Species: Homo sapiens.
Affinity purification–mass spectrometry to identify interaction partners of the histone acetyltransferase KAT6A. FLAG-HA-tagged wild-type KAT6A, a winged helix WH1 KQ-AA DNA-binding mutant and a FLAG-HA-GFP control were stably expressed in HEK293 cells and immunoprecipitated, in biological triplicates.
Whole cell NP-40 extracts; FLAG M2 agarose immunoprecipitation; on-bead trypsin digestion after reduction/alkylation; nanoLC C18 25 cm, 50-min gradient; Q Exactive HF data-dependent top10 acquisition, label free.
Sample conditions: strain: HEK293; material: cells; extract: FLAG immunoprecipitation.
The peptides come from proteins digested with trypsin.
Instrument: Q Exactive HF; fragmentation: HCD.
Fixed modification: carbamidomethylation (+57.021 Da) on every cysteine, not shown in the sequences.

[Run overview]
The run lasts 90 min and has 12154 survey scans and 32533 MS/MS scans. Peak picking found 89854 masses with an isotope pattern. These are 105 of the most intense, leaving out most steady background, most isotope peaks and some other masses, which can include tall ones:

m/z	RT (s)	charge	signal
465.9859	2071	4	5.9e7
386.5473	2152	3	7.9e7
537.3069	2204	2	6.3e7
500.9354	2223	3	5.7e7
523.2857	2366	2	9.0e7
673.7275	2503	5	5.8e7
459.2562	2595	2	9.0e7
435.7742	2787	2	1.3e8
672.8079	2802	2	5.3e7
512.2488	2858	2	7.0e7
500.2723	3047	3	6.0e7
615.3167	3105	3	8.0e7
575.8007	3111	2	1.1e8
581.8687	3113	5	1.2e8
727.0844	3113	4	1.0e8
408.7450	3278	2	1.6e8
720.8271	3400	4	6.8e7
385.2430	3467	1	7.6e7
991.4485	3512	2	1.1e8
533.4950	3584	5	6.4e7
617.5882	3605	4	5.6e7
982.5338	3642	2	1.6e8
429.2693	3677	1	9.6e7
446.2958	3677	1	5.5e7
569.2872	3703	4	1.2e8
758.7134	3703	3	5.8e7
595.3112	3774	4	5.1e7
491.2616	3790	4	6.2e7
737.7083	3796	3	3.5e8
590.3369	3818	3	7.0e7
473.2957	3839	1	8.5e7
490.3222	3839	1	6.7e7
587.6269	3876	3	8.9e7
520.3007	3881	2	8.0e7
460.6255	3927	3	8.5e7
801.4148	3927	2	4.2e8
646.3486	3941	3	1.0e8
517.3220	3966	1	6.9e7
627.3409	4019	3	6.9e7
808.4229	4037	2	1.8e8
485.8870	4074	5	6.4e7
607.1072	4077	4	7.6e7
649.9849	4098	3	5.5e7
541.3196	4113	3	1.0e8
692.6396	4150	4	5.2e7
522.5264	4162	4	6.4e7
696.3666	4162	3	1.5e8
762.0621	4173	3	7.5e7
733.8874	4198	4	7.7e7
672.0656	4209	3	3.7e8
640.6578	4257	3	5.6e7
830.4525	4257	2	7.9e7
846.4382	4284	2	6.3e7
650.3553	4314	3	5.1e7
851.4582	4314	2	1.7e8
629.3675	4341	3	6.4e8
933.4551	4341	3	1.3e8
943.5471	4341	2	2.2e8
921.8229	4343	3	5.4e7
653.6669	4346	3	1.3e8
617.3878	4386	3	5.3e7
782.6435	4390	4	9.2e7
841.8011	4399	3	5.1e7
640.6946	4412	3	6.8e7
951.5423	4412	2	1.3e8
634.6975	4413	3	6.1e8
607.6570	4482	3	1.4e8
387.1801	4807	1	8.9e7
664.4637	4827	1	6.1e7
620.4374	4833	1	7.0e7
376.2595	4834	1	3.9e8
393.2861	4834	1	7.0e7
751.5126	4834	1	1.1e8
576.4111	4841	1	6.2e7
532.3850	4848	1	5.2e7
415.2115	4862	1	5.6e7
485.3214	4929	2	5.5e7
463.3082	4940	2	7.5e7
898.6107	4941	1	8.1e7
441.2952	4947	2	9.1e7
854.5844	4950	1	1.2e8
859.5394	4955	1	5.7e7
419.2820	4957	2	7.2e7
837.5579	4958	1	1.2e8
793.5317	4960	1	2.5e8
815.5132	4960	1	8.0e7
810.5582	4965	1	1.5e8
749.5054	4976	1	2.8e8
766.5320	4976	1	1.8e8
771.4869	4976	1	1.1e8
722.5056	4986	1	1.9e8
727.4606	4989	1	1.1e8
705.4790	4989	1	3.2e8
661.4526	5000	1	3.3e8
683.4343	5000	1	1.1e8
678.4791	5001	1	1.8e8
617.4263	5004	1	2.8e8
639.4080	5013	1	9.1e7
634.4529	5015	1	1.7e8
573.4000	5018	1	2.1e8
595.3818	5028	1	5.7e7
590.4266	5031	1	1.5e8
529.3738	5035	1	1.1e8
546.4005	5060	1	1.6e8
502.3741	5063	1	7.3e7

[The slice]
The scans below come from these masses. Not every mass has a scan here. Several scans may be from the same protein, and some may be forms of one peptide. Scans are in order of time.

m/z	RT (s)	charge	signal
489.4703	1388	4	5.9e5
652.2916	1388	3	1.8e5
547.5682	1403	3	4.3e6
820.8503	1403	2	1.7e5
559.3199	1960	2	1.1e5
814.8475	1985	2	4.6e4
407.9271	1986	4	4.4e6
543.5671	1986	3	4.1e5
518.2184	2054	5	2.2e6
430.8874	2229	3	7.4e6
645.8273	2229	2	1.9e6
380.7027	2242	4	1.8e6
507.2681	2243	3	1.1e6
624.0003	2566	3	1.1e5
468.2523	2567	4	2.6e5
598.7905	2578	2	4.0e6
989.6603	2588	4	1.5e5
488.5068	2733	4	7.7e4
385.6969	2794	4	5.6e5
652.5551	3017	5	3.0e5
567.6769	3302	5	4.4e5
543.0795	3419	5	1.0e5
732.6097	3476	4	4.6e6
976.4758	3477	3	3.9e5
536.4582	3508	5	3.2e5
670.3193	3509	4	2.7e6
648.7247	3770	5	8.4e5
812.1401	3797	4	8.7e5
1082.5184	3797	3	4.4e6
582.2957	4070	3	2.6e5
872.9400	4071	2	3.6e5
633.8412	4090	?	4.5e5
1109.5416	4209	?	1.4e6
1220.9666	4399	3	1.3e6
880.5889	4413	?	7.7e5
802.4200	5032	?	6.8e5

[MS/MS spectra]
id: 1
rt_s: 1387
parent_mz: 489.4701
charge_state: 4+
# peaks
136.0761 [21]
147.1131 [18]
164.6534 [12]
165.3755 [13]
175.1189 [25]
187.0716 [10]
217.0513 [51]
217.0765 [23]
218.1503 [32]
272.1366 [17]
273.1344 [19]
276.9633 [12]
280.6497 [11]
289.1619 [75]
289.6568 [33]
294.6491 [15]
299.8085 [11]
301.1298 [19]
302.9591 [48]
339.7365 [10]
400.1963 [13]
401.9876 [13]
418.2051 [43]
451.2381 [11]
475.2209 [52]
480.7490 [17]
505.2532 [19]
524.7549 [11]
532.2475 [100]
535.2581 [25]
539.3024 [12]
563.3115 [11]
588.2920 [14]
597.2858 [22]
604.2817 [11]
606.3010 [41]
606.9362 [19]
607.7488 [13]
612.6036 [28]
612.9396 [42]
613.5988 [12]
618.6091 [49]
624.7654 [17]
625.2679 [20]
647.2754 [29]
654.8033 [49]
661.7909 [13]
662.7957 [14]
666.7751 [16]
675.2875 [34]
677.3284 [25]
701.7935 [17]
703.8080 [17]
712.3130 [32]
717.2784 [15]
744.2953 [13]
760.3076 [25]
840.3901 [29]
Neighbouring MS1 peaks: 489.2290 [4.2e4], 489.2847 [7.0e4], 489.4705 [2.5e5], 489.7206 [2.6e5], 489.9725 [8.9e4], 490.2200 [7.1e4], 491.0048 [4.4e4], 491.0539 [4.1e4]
Matched peaks:
y1 +R 175.1189
y2 +N 289.1619
y3 +E 418.2051
y4 +G 475.2209
y5 +G 532.2475
y6 +D 647.2754
y11++ 624.7654
y12++ +T 675.2875
y17+++ 618.6091
b5 535.2581
b6 +A 606.3010
b11++ 597.2858
b12++ +D 654.8033
b13++ +D 712.3130
y2-NH3 272.1366
y3-H2O 400.1963
y7-H2O 744.2953
y12-NH3++ 666.7751
b6-H2O 588.2920
b6-H2O++ 294.6491
int(GE) 187.0716
imm(Y) 136.0761
y11++ isotope 625.2679
Proposed peptides:
1. TGRYGATDRSQDDGGENR (high, 99%)
From: RNA-binding protein 10 (RBM10, P98175)

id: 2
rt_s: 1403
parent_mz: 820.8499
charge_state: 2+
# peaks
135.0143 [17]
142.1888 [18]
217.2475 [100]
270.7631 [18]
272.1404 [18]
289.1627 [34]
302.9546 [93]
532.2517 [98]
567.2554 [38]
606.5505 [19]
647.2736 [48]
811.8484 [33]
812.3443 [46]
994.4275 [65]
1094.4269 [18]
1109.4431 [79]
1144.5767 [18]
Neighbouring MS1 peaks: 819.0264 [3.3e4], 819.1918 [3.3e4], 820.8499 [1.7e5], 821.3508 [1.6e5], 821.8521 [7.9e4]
Relative to scan 1, this peptide measures about 314.17 Da lighter. Shared peaks include that scan's y2, y5 and y6.
Matched peaks:
y2 +NR 289.1627
y5 +GGE 532.2517
y6 +D 647.2736
y10++ 567.2554
b9 994.4275
b10 +D 1109.4431
y2-NH3 272.1404
parent-H2O++ 811.8484
parent-NH3++ 812.3443
Proposed peptides:
1. YGATDRSQDDGGENR (fairly high, 90%)
From: RNA-binding protein 10 (RBM10, P98175)

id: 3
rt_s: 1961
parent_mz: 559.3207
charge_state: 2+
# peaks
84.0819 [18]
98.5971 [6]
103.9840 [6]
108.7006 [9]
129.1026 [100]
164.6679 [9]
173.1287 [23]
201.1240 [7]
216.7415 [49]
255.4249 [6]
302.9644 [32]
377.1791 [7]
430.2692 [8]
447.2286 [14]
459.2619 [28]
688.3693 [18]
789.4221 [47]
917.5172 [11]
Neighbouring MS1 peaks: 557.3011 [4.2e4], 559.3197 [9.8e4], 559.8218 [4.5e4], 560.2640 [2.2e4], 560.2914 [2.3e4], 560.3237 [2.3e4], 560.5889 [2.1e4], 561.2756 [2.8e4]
Matched peaks:
y4 447.2286
y6 +QL 688.3693
y7 +T 789.4221
y8 +K 917.5172
y8++ 459.2619
b2 +SL 201.1240
b4 +KT 430.2692
a2 173.1287
imm(K-NH3) 84.0819
Proposed peptides:
1. SLKTQLSQGR (fairly high, 90%)
From: Protein LSM14 homolog A (LSM14A, Q8ND56)

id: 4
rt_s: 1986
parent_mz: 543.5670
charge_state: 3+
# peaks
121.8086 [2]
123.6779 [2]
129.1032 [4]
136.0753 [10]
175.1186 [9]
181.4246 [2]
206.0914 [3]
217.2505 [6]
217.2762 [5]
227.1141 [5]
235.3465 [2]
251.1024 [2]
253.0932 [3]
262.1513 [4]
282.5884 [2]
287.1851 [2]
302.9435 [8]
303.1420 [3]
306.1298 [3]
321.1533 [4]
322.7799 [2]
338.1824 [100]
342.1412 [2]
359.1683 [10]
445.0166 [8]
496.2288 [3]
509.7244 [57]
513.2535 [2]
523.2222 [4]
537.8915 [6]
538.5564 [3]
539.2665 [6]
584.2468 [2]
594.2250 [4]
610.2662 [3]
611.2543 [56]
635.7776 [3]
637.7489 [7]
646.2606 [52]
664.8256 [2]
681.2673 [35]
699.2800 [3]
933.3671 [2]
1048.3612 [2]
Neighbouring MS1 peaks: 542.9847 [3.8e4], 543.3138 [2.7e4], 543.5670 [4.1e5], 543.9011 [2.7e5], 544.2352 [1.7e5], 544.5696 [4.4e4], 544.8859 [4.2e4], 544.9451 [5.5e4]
Matched peaks:
y1 +R 175.1186
y2 +Y 338.1824
y4 +MD 584.2468
y5 +D 699.2800
y7++ +YR 509.7244
y9++ +HD 635.7776
b3 +SRD 359.1683
b4 +H 496.2288
b5 +D 611.2543
b5++ 306.1298
b8++ +YRD 523.2222
b10++ +MD 646.2606
y2-NH3 321.1533
y5-H2O 681.2673
b2-NH3 227.1141
b3-NH3 342.1412
b5-NH3 594.2250
b10-NH3++ 637.7489
parent-NH3+++ 537.8915
int(DH) 253.0932
imm(Y) 136.0753
Proposed peptides:
1. SRDHDYRDMDYR (high, 99%)
From: RNA-binding protein 10 (RBM10, P98175)

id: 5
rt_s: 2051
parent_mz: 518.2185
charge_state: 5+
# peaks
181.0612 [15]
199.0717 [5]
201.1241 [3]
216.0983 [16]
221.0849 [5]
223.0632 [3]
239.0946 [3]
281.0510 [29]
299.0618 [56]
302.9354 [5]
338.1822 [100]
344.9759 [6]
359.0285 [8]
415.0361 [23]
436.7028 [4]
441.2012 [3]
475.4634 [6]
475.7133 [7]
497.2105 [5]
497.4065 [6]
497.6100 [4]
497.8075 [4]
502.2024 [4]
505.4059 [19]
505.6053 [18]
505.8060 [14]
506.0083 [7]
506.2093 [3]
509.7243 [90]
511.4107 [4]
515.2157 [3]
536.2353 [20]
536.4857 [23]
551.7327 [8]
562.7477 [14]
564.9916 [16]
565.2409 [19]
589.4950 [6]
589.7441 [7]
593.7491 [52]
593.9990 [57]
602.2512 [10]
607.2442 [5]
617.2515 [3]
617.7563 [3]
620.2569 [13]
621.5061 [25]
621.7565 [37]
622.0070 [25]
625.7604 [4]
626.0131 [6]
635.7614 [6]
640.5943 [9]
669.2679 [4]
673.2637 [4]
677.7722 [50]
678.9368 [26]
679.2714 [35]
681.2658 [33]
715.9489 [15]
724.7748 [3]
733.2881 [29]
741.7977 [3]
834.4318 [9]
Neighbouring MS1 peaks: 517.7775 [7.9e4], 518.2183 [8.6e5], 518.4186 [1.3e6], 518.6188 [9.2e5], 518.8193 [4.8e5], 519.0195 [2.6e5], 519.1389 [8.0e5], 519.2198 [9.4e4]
Matched peaks:
y2 +YR 338.1822
y7++ 509.7243
y9++ +HD 635.7614
b2 +SQ 216.0983
y5-H2O 681.2658
b2-NH3 199.0717
Proposed peptides:
1. SQDDGGENRSRDHDYRDMDYR (low, 60%)
2. something unlisted (low, 40%)
From: RNA-binding protein 10 (RBM10, P98175), if the peptide is right

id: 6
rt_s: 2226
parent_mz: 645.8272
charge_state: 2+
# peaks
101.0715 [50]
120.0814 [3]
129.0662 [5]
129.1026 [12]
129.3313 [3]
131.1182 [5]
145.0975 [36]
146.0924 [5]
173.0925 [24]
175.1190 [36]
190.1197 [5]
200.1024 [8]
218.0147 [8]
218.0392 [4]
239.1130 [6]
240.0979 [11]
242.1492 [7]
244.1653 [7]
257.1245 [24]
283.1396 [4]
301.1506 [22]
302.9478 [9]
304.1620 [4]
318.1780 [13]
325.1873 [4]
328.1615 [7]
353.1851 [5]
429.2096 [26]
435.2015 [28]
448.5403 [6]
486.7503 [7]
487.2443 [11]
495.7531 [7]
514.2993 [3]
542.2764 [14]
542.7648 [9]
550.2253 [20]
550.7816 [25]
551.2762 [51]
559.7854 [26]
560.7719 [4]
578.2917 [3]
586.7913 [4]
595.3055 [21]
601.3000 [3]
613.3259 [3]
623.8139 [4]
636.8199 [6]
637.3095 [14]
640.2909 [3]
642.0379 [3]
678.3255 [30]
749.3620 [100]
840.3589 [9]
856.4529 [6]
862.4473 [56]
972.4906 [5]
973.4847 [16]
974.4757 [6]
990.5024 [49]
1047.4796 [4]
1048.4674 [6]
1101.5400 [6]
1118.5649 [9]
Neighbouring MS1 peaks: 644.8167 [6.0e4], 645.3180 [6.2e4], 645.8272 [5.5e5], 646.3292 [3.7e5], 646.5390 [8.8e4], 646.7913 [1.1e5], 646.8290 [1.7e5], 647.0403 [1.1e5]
Matched peaks:
y1 +R 175.1190
y2 +E 304.1620
y3 +M 435.2015
y4 +D 550.2253
y5 +K 678.3255
y6 +A 749.3620
y7 +I 862.4473
y8 +Q 990.5024
y8++ 495.7531
y9 +Q 1118.5649
y9++ 559.7854
y10++ +A 595.3055
b2 +TA 173.0925
b3 +Q 301.1506
b4 +Q 429.2096
b6 +IA 613.3259
b8 +KD 856.4529
y8-H2O 972.4906
y8-NH3 973.4847
y8-H2O++ 486.7503
y8-NH3++ 487.2443
y9-NH3 1101.5400
y9-H2O++ 550.7816
y9-NH3++ 551.2762
y10-NH3++ 586.7913
b3-H2O 283.1396
a2 145.0975
parent-H2O++ 636.8199
parent-NH3++ 637.3095
int(AQ) 200.1024
int(QI) 242.1492
int(QQ) 257.1245
int(AQQ) 328.1615
imm(Q) 101.0715
Proposed peptides:
1. TAQQIAKDMER (high, 99%)
From: RNA-binding protein 10 (RBM10, P98175) (or a close relative)

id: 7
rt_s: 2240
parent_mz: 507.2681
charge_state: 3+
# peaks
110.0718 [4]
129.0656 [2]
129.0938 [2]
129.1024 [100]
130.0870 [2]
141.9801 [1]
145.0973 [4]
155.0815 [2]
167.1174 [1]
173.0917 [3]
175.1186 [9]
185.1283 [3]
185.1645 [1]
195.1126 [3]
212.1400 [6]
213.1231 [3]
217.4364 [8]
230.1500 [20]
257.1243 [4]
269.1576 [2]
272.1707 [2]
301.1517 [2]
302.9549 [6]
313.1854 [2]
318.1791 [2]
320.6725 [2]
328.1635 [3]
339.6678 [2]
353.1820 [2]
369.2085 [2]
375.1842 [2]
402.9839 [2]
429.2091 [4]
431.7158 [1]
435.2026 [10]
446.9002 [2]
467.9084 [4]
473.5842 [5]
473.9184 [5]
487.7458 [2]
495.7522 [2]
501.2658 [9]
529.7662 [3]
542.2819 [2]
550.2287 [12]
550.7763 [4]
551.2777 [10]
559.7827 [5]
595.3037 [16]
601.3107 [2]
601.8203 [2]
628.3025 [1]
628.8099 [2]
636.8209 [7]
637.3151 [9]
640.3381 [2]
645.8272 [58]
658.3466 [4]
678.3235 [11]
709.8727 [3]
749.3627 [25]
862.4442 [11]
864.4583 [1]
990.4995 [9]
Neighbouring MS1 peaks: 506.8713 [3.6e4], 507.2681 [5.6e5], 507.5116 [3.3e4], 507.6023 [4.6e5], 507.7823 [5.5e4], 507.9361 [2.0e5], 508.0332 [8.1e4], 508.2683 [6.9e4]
Compared with scan 6, this peptide measures about 229.14 Da heavier. Shared peaks include scan 6's y4, y5, y6, y7, y8, y8++, y9++ and y10++. Shifted by that mass: that scan's b4 to 658.3466 (b6 here).
Matched peaks:
y1 +R 175.1186
y3 +ME 435.2026
y4 +D 550.2287
y5 +K 678.3235
y5++ 339.6678
y6 +A 749.3627
y6++ 375.1842
y7 +I 862.4442
y8 +Q 990.4995
y8++ 495.7522
y9++ +Q 559.7827
y10++ +A 595.3037
y11++ +T 645.8272
y12++ +K 709.8727
y12+++ 473.5842
b2 +TK 230.1500
b6 658.3466
y9-H2O++ 550.7763
y9-NH3++ 551.2777
y11-H2O++ 636.8209
y11-NH3++ 637.3151
b2-H2O 212.1400
b2-NH3 213.1231
b3-H2O 313.1854
b6-H2O 640.3381
b6-H2O++ 320.6725
parent-H2O+++ 501.2658
int(TA-CO) 145.0973
int(TA-H2O) 155.0815
int(TA) 173.0917
int(IA) 185.1283
int(QQ) 257.1243
int(TAQ) 301.1517
int(AQQ) 328.1635
int(TAQQ) 429.2091
y12+++ isotope 473.9184
Proposed peptides:
1. TKTAQQIAKDMER (high, 99%)
From: RNA-binding protein 10 (RBM10, P98175)

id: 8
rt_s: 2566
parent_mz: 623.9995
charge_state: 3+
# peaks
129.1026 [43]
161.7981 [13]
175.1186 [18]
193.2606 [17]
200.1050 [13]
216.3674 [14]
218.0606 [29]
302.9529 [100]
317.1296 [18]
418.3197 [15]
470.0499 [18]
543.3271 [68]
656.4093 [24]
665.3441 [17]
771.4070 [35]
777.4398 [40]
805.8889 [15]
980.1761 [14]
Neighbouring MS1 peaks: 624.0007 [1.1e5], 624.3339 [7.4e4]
Matched peaks:
y1 +R 175.1186
y5 543.3271
y6 +L 656.4093
y14++ 777.4398
b2 +CG 218.0606
b3 +V 317.1296
Proposed peptides:
1. CGVPKSEAEQKLPLGTR (fairly high, 90%)
From: RNA-binding protein 10 (RBM10, P98175)

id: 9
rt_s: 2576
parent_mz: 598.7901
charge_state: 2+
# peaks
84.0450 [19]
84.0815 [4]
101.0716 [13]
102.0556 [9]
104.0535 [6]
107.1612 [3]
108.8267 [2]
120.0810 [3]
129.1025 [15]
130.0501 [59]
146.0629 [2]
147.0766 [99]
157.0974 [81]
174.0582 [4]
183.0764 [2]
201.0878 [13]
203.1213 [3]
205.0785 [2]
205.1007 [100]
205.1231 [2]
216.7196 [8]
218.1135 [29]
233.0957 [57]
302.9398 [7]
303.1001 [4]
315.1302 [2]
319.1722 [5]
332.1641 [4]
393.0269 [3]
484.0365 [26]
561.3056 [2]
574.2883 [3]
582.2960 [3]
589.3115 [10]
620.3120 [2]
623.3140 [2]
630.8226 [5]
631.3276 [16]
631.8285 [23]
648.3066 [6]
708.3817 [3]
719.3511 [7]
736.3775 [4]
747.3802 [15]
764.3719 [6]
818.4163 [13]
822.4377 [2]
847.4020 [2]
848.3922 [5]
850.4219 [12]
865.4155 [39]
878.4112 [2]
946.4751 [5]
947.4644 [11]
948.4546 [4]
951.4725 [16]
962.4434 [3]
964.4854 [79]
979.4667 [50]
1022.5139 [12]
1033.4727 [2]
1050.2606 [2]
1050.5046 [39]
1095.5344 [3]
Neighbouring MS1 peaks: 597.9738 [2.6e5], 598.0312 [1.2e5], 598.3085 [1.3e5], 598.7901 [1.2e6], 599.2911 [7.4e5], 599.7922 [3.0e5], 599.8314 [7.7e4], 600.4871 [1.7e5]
Matched peaks:
y1 +Q 147.0766
y2 +A 218.1135
y6 764.3719
y7 +T 865.4155
y8 +V 964.4854
y9 +M 1095.5344
b2 +TM 233.0957
b3 +V 332.1641
b5 +TR 589.3115
b6 +F 736.3775
b7 +N 850.4219
b8 +E 979.4667
b9 +A 1050.5046
y1-NH3 130.0501
y2-NH3 201.0878
y7-H2O 847.4020
y7-NH3 848.3922
y8-H2O 946.4751
y8-NH3 947.4644
b6-NH3 719.3511
b8-NH3 962.4434
b9-NH3 1033.4727
a2 205.1007
a6 708.3817
a8 951.4725
a9 1022.5139
int(NEA) 315.1302
imm(E-H2O) 84.0450
imm(Q) 101.0716
imm(E) 102.0556
imm(M) 104.0535
imm(F) 120.0810
Proposed peptides:
1. TMVTRFNEAQ (high, 99%)
From: RNA-binding protein 10 (RBM10, P98175)

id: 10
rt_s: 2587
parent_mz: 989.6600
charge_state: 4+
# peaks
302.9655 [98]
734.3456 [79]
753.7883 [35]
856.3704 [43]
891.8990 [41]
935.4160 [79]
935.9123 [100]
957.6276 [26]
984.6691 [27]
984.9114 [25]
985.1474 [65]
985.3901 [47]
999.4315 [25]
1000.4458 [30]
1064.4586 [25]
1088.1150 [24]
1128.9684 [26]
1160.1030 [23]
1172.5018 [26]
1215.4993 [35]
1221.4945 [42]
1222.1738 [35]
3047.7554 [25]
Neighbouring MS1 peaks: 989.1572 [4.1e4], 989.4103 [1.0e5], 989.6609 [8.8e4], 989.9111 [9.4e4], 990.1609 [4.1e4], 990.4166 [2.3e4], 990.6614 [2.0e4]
Matched peaks:
y13++ 734.3456
y15++ +ED 856.3704
y16++ +A 891.8990
y17++ +S 935.4160
y18++ +Q 999.4315
y22++ 1215.4993
b13-H2O++ 753.7883
parent-H2O++++ 984.6691
parent-NH3++++ 984.9114
y17++ isotope 935.9123
Proposed peptides:
1. EYGSQEGKHDYDDSSEEQSAEDSYEASPGSETQRR selected as M+2 (low, 60%)
2. something unlisted (low, 40%)
From: RNA-binding protein 10 (RBM10, P98175), if the peptide is right

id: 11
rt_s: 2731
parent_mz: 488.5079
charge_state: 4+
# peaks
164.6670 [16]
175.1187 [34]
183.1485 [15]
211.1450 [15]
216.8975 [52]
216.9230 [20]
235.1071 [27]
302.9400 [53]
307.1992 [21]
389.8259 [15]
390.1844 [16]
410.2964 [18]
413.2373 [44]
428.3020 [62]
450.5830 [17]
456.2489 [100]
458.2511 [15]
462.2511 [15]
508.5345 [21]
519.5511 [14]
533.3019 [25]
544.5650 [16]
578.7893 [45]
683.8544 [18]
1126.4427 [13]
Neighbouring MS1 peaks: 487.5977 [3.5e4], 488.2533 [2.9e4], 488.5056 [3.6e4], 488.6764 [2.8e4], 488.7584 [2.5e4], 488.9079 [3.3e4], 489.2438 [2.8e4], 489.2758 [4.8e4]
Matched peaks:
y1 +R 175.1187
y5++ 307.1992
y7++ +PD 413.2373
y10++ +SED 578.7893
y12++ +PI 683.8544
y12+++ 456.2489
Proposed peptides:
1. LGENGLPISEDPDGPRKR selected as M+1 (fairly high, 90%)
From: POZ-, AT hook-, and zinc finger-containing protein 1 (PATZ1, Q9HBE1)

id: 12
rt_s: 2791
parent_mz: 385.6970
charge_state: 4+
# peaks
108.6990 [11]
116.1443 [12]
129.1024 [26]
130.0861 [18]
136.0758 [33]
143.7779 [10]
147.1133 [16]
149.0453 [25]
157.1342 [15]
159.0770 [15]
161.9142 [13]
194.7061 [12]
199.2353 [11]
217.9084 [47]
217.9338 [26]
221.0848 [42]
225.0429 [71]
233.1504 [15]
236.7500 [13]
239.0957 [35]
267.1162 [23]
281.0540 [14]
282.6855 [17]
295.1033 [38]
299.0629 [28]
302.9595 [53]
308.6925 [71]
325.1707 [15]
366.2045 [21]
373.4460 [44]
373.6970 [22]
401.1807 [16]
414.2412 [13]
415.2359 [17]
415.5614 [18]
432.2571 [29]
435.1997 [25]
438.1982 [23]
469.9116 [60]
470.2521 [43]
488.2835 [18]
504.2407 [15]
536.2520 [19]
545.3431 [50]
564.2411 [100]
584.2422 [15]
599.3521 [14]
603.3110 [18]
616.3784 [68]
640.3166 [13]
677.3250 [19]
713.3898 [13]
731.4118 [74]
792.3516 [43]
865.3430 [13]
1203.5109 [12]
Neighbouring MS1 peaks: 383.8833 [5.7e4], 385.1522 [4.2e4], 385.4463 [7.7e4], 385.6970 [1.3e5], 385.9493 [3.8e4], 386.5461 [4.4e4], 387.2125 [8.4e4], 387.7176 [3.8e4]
Matched peaks: -
Proposed peptides: no reliable match

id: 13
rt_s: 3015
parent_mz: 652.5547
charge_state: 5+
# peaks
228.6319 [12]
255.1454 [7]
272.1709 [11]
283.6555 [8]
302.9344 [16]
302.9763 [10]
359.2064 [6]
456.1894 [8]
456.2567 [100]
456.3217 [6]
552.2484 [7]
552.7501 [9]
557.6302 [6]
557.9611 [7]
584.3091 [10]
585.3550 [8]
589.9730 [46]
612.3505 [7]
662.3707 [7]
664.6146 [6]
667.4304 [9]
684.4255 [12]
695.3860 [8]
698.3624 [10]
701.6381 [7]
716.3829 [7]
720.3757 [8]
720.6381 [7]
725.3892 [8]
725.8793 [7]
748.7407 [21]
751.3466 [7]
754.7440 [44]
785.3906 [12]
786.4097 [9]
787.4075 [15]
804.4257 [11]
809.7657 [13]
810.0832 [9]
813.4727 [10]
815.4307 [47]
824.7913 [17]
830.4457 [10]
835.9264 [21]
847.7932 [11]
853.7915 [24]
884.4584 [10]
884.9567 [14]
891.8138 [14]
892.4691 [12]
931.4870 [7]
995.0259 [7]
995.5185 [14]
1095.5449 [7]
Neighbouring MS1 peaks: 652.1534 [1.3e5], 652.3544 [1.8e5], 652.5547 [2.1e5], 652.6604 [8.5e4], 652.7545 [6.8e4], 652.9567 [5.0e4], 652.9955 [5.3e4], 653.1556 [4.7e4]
Matched peaks:
y2 +PR 272.1709
y3 +S 359.2064
y4 +P 456.2567
y4++ 228.6319
y5 +Q 584.3091
y6 +N 698.3624
y7 +S 785.3906
y9 +PI 995.5185
y23+++ 815.4307
b5 585.3550
b6 +V 684.4255
b7 +E 813.4727
b15++ 804.4257
b17+++ +IN 612.3505
b21+++ 754.7440
b23+++ +PI 824.7913
b24+++ +S 853.7915
b25+++ +N 891.8138
y2-NH3 255.1454
y5-H2O++ 283.6555
y18-NH3++ 931.4870
Proposed peptides:
1. KIEITVEPSQRPGTAINRSPSPISNQPSPR selected as M+2 (fairly high, 85%)
2. something unlisted (very low, 15%)
From: TGF-beta-activated kinase 1 and MAP3K7-binding protein 3 (TAB3, Q8N5C8)

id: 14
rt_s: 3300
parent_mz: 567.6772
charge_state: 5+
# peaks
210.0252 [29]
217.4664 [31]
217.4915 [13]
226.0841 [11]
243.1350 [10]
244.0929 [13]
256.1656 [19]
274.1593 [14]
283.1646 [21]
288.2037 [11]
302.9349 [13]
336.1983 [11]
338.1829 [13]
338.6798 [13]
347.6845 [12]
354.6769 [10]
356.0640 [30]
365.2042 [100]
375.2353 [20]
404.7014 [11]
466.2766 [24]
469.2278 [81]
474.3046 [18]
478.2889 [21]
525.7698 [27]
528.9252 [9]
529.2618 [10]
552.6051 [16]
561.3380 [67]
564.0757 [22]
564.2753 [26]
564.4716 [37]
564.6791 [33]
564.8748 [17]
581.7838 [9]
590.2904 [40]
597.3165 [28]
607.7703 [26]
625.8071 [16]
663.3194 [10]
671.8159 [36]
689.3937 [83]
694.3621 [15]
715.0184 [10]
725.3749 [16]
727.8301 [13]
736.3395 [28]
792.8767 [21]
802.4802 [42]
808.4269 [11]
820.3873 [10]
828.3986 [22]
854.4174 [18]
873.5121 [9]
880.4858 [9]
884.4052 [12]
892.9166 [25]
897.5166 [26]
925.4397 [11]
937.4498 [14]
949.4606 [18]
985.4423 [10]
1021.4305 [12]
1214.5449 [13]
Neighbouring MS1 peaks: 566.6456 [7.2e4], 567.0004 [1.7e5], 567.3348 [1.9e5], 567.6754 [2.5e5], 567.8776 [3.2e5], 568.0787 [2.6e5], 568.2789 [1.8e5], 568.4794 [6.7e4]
Matched peaks:
y2 +YR 338.1829
y3 +K 466.2766
y4 +M 597.3165
y5 +Q 725.3749
y6 +E 854.4174
y9++ +NDM 607.7703
y10++ +K 671.8159
y11++ +E 736.3395
y12++ +L 792.8767
y12+++ 528.9252
y13++ +A 828.3986
y13+++ 552.6051
y14++ +E 892.9166
y15++ +L 949.4606
b3 +RAH 365.2042
b4 +L 478.2889
b5++ +S 283.1646
b6 +E 694.3621
b6++ 347.6845
b7++ +N 404.7014
b8 +E 937.4498
b8++ 469.2278
b9++ +L 525.7698
b10++ +E 590.2904
b11++ +A 625.8071
y5-NH3++ 354.6769
y11-NH3++ 727.8301
y14-NH3++ 884.4052
b5-H2O++ 274.1593
b6-H2O++ 338.6798
b10-NH3++ 581.7838
parent-H2O^5 564.0757
parent-NH3^5 564.2753
int(EN-H2O) 226.0841
int(EL) 243.1350
int(EN) 244.0929
y12+++ isotope 529.2618
parent-NH3^5 isotope 564.4716
Proposed peptides:
1. RAHLSENELEALEKNDMEQMKYR (high, 99%)
From: RNA-binding protein 10 (RBM10, P98175)

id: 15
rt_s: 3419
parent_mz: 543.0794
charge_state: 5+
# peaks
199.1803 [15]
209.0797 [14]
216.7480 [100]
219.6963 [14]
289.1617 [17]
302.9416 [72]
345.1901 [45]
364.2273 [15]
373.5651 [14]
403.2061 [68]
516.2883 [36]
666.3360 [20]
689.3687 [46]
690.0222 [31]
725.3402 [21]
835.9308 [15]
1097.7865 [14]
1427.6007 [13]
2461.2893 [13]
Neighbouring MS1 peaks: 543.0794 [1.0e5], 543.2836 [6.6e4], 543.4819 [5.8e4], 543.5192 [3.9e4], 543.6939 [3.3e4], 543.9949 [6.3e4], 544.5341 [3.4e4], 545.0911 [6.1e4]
Matched peaks:
y3 +GGR 289.1617
y4 +N 403.2061
y5 +L 516.2883
b3 +LLH 364.2273
b15++ 835.9308
b19+++ 666.3360
b20+++ +A 690.0222
a2 199.1803
Proposed peptides:
1. LLHIN(+0.98)LGIHSPSSYHPGDGAQLNGGR (medium, 65%)
2. LLHINLGIHSPSSYHPGDGAQ(+0.98)LNGGR (very low, 5%)
3. something unlisted (very low, 30%)
From: TGF-beta-activated kinase 1 and MAP3K7-binding protein 3 (TAB3, Q8N5C8), if the peptide is right

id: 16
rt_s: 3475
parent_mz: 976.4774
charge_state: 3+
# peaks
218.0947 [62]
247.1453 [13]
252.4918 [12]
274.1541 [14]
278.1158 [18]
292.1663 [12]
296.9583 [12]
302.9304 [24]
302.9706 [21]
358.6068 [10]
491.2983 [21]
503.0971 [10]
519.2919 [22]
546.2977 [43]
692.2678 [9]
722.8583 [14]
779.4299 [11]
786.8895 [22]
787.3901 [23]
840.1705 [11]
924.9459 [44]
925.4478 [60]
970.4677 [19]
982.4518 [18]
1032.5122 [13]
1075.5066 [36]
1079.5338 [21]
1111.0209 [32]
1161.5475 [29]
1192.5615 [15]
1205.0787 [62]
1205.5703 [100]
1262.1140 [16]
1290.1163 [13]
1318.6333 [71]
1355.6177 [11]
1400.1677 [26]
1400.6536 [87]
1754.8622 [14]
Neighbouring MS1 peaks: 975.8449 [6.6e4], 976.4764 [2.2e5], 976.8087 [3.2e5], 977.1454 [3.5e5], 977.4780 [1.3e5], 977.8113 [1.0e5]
Matched peaks:
y5 546.2977
y14++ 722.8583
y15++ +Q 786.8895
y17++ +FE 924.9459
y18++ +D 982.4518
y20++ +SV 1075.5066
y21++ +A 1111.0209
y22++ +T 1161.5475
y23++ +S 1205.0787
y25++ +GI 1290.1163
y26++ +G 1318.6333
y27++ +Y 1400.1677
b2 +KY 292.1663
b5 +GGI 519.2919
b11 1079.5338
b2-H2O 274.1541
a5 491.2983
parent-H2O+++ 970.4677
y15++ isotope 787.3901
y17++ isotope 925.4478
y23++ isotope 1205.5703
Proposed peptides:
1. KYGGISTASVDFEQPTRDGLGSDNIGSR (fairly high, 90%)
From: RNA-binding protein 10 (RBM10, P98175)

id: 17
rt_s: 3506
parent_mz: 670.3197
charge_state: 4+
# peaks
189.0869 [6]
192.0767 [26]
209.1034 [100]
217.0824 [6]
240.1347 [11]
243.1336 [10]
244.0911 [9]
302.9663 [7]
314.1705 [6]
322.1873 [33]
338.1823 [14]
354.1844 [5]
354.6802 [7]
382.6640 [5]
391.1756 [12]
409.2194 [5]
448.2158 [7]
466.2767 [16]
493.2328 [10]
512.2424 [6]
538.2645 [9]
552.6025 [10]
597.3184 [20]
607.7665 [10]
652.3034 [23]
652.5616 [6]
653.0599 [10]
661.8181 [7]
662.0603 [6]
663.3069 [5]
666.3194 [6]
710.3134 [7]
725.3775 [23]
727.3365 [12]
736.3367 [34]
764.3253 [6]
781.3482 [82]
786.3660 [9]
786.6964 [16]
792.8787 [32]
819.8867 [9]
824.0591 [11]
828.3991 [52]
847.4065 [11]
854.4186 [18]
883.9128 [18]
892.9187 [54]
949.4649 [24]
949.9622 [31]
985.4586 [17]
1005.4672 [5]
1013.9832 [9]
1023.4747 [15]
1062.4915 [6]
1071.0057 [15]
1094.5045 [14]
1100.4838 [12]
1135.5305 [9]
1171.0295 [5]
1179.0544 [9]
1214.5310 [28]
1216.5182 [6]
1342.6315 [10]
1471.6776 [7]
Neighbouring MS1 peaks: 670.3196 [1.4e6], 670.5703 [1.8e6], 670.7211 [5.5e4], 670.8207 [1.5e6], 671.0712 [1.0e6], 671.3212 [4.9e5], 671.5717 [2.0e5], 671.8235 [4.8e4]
Compared with scan 14, the neutral mass is about 156.10 Da lighter. Shared peaks include scan 14's y6, y9++, y11++, y12++, y13++, y13+++, y14++ and y15++. Shifted by that mass, divided by the ion's charge: scan 14's b3 to 209.1034 (b2 here), b4 to 322.1873 (b3 here), b6 to 538.2645 (b5 here), b8 to 781.3482 (b7 here), b8++ to 391.1756 (b7++ here).
Matched peaks:
y2 +YR 338.1823
y3 +K 466.2767
y4 +M 597.3184
y5 +Q 725.3775
y6 +E 854.4186
y7 +M 985.4586
y7++ 493.2328
y8 +D 1100.4838
y9 +N 1214.5310
y9++ 607.7665
y10 +K 1342.6315
y10+++ 448.2158
y11 +E 1471.6776
y11++ 736.3367
y12++ +L 792.8787
y13++ +A 828.3991
y13+++ 552.6025
y14++ +E 892.9187
y15++ +L 949.4649
y16++ +E 1013.9832
y17++ +N 1071.0057
y18++ +E 1135.5305
y19++ +S 1179.0544
y19+++ 786.3660
y20+++ +L 824.0591
y21++++ +H 652.5616
b2 +AH 209.1034
b3 +L 322.1873
b4 +S 409.2194
b5 +E 538.2645
b6 +N 652.3034
b7 +E 781.3482
b7++ 391.1756
b9 +LE 1023.4747
b9++ 512.2424
b10 +A 1094.5045
b15++ 847.4065
y5-NH3++ 354.6802
y10-NH3++ 663.3069
y11-H2O++ 727.3365
y13-NH3++ 819.8867
y14-H2O++ 883.9128
y17-NH3++ 1062.4915
b7-NH3 764.3253
b7-NH3++ 382.6640
b9-H2O 1005.4672
int(SE-CO) 189.0869
int(SE) 217.0824
int(EL) 243.1336
int(EN) 244.0911
int(LEA) 314.1705
y19+++ isotope 786.6964
y15++ isotope 949.9622
Proposed peptides:
1. AHLSENELEALEKNDMEQMKYR (high, 99%)
From: RNA-binding protein 10 (RBM10, P98175)

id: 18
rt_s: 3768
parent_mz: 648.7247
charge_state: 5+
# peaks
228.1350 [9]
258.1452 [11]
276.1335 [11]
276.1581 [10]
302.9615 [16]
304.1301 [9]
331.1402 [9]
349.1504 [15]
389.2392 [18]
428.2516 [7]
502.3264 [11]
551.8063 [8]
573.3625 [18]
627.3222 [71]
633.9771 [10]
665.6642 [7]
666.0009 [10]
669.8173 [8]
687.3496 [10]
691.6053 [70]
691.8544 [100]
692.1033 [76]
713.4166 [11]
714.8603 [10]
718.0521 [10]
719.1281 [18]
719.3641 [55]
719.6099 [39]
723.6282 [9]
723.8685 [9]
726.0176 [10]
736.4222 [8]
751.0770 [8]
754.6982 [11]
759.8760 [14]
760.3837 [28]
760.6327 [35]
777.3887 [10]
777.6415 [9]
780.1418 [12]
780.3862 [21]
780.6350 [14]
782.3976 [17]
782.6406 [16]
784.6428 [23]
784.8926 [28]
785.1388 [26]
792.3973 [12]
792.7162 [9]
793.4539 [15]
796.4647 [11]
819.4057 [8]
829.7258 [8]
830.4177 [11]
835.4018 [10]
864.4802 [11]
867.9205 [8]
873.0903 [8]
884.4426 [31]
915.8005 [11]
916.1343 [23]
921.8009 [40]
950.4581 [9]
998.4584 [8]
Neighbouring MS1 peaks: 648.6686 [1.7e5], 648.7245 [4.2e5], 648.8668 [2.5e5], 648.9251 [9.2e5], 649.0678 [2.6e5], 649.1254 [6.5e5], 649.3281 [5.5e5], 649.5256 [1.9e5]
Matched peaks:
y2 +EK 276.1581
y3 +L 389.2392
y4 +I 502.3264
y5 +A 573.3625
y6 +Y 736.4222
y7 +G 793.4539
y8 +A 864.4802
y17+++ 627.3222
y18+++ +D 665.6642
y25+++ 921.8009
b3 +NSF 349.1504
b6 +QPI 687.3496
b21+++ 792.7162
b23+++ +AG 835.4018
y2-H2O 258.1452
b3-H2O 331.1402
y18+++ isotope 666.0009
Proposed peptides:
1. NSFQPISSLRDDERRESATADAGYAILEK (fairly high, 90%)
From: RNA-binding protein 10 (RBM10, P98175)

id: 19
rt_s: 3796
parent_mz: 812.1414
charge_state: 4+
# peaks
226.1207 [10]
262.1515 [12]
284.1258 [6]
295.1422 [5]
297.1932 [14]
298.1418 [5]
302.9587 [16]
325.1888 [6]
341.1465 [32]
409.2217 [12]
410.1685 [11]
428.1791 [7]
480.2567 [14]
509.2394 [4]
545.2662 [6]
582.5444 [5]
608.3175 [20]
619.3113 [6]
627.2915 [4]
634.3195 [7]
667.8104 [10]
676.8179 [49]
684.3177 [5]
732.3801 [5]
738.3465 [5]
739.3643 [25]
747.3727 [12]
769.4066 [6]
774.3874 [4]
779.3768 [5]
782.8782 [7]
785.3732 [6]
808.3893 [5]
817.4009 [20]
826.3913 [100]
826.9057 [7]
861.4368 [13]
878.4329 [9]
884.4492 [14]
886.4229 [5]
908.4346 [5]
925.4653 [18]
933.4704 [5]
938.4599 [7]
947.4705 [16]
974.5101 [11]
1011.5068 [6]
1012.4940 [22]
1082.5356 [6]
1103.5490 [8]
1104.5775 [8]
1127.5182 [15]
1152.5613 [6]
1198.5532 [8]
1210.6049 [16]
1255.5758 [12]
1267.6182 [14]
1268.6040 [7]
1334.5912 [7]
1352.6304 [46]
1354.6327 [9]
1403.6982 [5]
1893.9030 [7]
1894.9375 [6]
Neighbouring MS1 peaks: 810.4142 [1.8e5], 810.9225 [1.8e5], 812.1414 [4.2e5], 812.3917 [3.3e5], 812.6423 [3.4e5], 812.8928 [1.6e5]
Matched peaks:
y2 +SR 262.1515
y3 +F 409.2217
y4 +A 480.2567
y5 +Q 608.3175
y6 +M 739.3643
y7 +S 826.3913
y8 +V 925.4653
y9 +S 1012.4940
y10 +D 1127.5182
y11 +A 1198.5532
y12 +G 1255.5758
y13 +P 1352.6304
y13++ 676.8179
b4 325.1888
b10 884.4492
b12 +PT 1082.5356
b14 +GA 1210.6049
b15 +G 1267.6182
b15++ 634.3195
b17++ +PE 747.3727
b18++ +A 782.8782
b21 +SLE 1893.9030
b21++ 947.4705
y7-H2O 808.3893
y8-NH3 908.4346
y13-H2O++ 667.8104
b19-H2O++ 817.4009
b21-H2O++ 938.4599
a4 297.1932
int(AGP) 226.1207
int(GPE) 284.1258
int(PEA) 298.1418
int(PGAD) 341.1465
int(PGADS) 428.1791
Proposed peptides:
1. GPGITGTKGDPTGAGPEASLEPGADSVSMQAFSR (high, 99%)
From: RNA-binding protein 10 (RBM10, P98175)

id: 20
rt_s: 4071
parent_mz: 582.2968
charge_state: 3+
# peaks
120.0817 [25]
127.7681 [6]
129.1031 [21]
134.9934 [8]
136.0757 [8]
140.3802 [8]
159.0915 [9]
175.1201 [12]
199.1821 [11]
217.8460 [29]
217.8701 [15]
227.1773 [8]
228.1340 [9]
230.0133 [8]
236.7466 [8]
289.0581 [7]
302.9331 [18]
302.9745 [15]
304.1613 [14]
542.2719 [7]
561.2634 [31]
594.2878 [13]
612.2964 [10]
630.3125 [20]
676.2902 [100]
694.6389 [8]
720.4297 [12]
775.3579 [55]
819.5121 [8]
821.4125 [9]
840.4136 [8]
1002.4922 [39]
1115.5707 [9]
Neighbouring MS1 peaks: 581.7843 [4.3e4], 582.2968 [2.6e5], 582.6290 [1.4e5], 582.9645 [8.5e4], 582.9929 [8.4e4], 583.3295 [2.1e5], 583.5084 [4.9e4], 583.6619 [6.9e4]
Matched peaks:
y1 +R 175.1201
y2 +E 304.1613
y4 +QE 561.2634
y5 +D 676.2902
y6 +V 775.3579
y8 +NL 1002.4922
y9 +L 1115.5707
b6 630.3125
b6-H2O 612.2964
b8-NH3 840.4136
int(LL-CO) 199.1821
int(LL) 227.1773
int(NL) 228.1340
Proposed peptides:
1. ATTENLLNLVDQEER (high, 99%)
From: TGF-beta-activated kinase 1 and MAP3K7-binding protein 3 (TAB3, Q8N5C8)

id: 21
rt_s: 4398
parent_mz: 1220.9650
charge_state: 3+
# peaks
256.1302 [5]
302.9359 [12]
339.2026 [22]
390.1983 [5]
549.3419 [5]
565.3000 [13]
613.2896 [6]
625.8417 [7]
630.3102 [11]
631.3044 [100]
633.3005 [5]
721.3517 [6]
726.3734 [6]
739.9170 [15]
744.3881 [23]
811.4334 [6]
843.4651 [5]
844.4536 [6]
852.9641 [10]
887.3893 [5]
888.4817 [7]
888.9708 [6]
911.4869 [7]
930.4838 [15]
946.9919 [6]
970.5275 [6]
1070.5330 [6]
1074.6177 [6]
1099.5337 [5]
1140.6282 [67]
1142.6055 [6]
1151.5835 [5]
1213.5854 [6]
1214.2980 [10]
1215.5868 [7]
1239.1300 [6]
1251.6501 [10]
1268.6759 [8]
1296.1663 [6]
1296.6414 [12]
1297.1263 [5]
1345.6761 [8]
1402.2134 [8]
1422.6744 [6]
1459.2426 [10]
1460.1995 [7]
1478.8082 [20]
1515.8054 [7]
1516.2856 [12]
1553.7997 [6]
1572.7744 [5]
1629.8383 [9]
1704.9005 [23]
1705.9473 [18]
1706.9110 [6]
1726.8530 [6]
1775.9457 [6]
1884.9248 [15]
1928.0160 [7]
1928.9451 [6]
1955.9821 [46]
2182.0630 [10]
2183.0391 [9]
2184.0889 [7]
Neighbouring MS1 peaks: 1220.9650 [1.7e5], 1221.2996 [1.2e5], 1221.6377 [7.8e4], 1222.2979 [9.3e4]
Matched peaks:
y4 390.1983
y7 +PGS 631.3044
y8 +I 744.3881
y9 +V 843.4651
y10 +S 930.4838
y12 +PI 1140.6282
y13 +Q 1268.6759
y15 +PI 1478.8082
y15++ 739.9170
y17 +PE 1704.9005
y17++ 852.9641
y18 +A 1775.9457
y18++ 888.4817
y25++ 1296.1663
y26++ +V 1345.6761
y27++ +L 1402.2134
y28++ +N 1459.2426
y29++ +L 1515.8054
b6 630.3102
b9 +LNL 970.5275
b15 1726.8530
b17 +SA 1884.9248
b18 +A 1955.9821
b20 +PE 2182.0630
y13-NH3 1251.6501
y13-H2O++ 625.8417
y17-NH3++ 844.4536
b3-H2O 256.1302
b6-NH3 613.2896
b7-NH3 726.3734
int(PIQ) 339.2026
int(PIQPI) 549.3419
int(PEPIQ) 565.3000
Proposed peptides:
1. ATTENLLNLVDQEERSAAPEPIQPISVIPGSGGEK selected as M+1 (fairly high, 90%)
From: TGF-beta-activated kinase 1 and MAP3K7-binding protein 3 (TAB3, Q8N5C8)

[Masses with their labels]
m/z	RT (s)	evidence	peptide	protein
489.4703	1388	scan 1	TGRYGATDRSQDDGGENR	RBM10
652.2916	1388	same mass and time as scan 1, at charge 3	TGRYGATDRSQDDGGENR	RBM10
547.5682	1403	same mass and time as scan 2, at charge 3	YGATDRSQDDGGENR	RBM10
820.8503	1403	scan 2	YGATDRSQDDGGENR	RBM10
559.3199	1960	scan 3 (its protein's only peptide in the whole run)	SLKTQLSQGR	LSM14A (rests on one peptide)
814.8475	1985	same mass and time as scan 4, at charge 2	SRDHDYRDMDYR	RBM10
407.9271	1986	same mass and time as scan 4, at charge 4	SRDHDYRDMDYR	RBM10
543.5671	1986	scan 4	SRDHDYRDMDYR	RBM10
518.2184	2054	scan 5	SQDDGGENRSRDHDYRDMDYR (uncertain)	RBM10, if the peptide is right
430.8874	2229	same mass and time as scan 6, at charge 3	TAQQIAKDMER	RBM10 (or a close relative)
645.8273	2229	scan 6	TAQQIAKDMER	RBM10 (or a close relative)
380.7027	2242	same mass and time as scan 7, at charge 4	TKTAQQIAKDMER	RBM10
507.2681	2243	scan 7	TKTAQQIAKDMER	RBM10
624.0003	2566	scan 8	CGVPKSEAEQKLPLGTR	RBM10
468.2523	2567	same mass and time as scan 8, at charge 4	CGVPKSEAEQKLPLGTR	RBM10
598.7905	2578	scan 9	TMVTRFNEAQ	RBM10
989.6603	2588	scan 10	EYGSQEGKHDYDDSSEEQSAEDSYEASPGSETQRR selected as M+2 (uncertain)	RBM10, if the peptide is right
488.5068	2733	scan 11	LGENGLPISEDPDGPRKR selected as M+1	PATZ1
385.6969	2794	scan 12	not assigned	-
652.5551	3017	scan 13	KIEITVEPSQRPGTAINRSPSPISNQPSPR selected as M+2	TAB3
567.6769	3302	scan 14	RAHLSENELEALEKNDMEQMKYR	RBM10
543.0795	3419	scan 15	LLHIN(+0.98)LGIHSPSSYHPGDGAQLNGGR (uncertain)	TAB3, if the peptide is right
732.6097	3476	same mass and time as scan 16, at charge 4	KYGGISTASVDFEQPTRDGLGSDNIGSR	RBM10
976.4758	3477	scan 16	KYGGISTASVDFEQPTRDGLGSDNIGSR	RBM10
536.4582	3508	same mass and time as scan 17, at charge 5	AHLSENELEALEKNDMEQMKYR	RBM10
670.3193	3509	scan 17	AHLSENELEALEKNDMEQMKYR	RBM10
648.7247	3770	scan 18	NSFQPISSLRDDERRESATADAGYAILEK	RBM10
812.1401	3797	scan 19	GPGITGTKGDPTGAGPEASLEPGADSVSMQAFSR	RBM10
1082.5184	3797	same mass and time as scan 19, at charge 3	GPGITGTKGDPTGAGPEASLEPGADSVSMQAFSR	RBM10
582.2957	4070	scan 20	ATTENLLNLVDQEER	TAB3
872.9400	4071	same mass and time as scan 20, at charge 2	ATTENLLNLVDQEER	TAB3
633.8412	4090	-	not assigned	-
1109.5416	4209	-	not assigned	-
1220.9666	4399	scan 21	ATTENLLNLVDQEERSAAPEPIQPISVIPGSGGEK selected as M+1	TAB3
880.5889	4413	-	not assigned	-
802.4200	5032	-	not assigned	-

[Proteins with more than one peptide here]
- Scans 1, 2, 4, 6, 7, 8, 9, 14, 16, 17, 18 and 19: 12 peptides of RNA-binding protein 10 (RBM10, P98175). These scans cover residues 13-42, 236-252, 465-498, 645-657, 671-699, 793-815, 837-864 and 921-930 of its 930 residues. 1 of the peptides could also come from a close relative. Scans 5 and 10 may belong here too.
- Scans 13, 20 and 21: 3 peptides of TGF-beta-activated kinase 1 and MAP3K7-binding protein 3 (TAB3, Q8N5C8). These scans cover residues 365-394 and 462-496 of its 712 residues. Scan 15 may belong here too.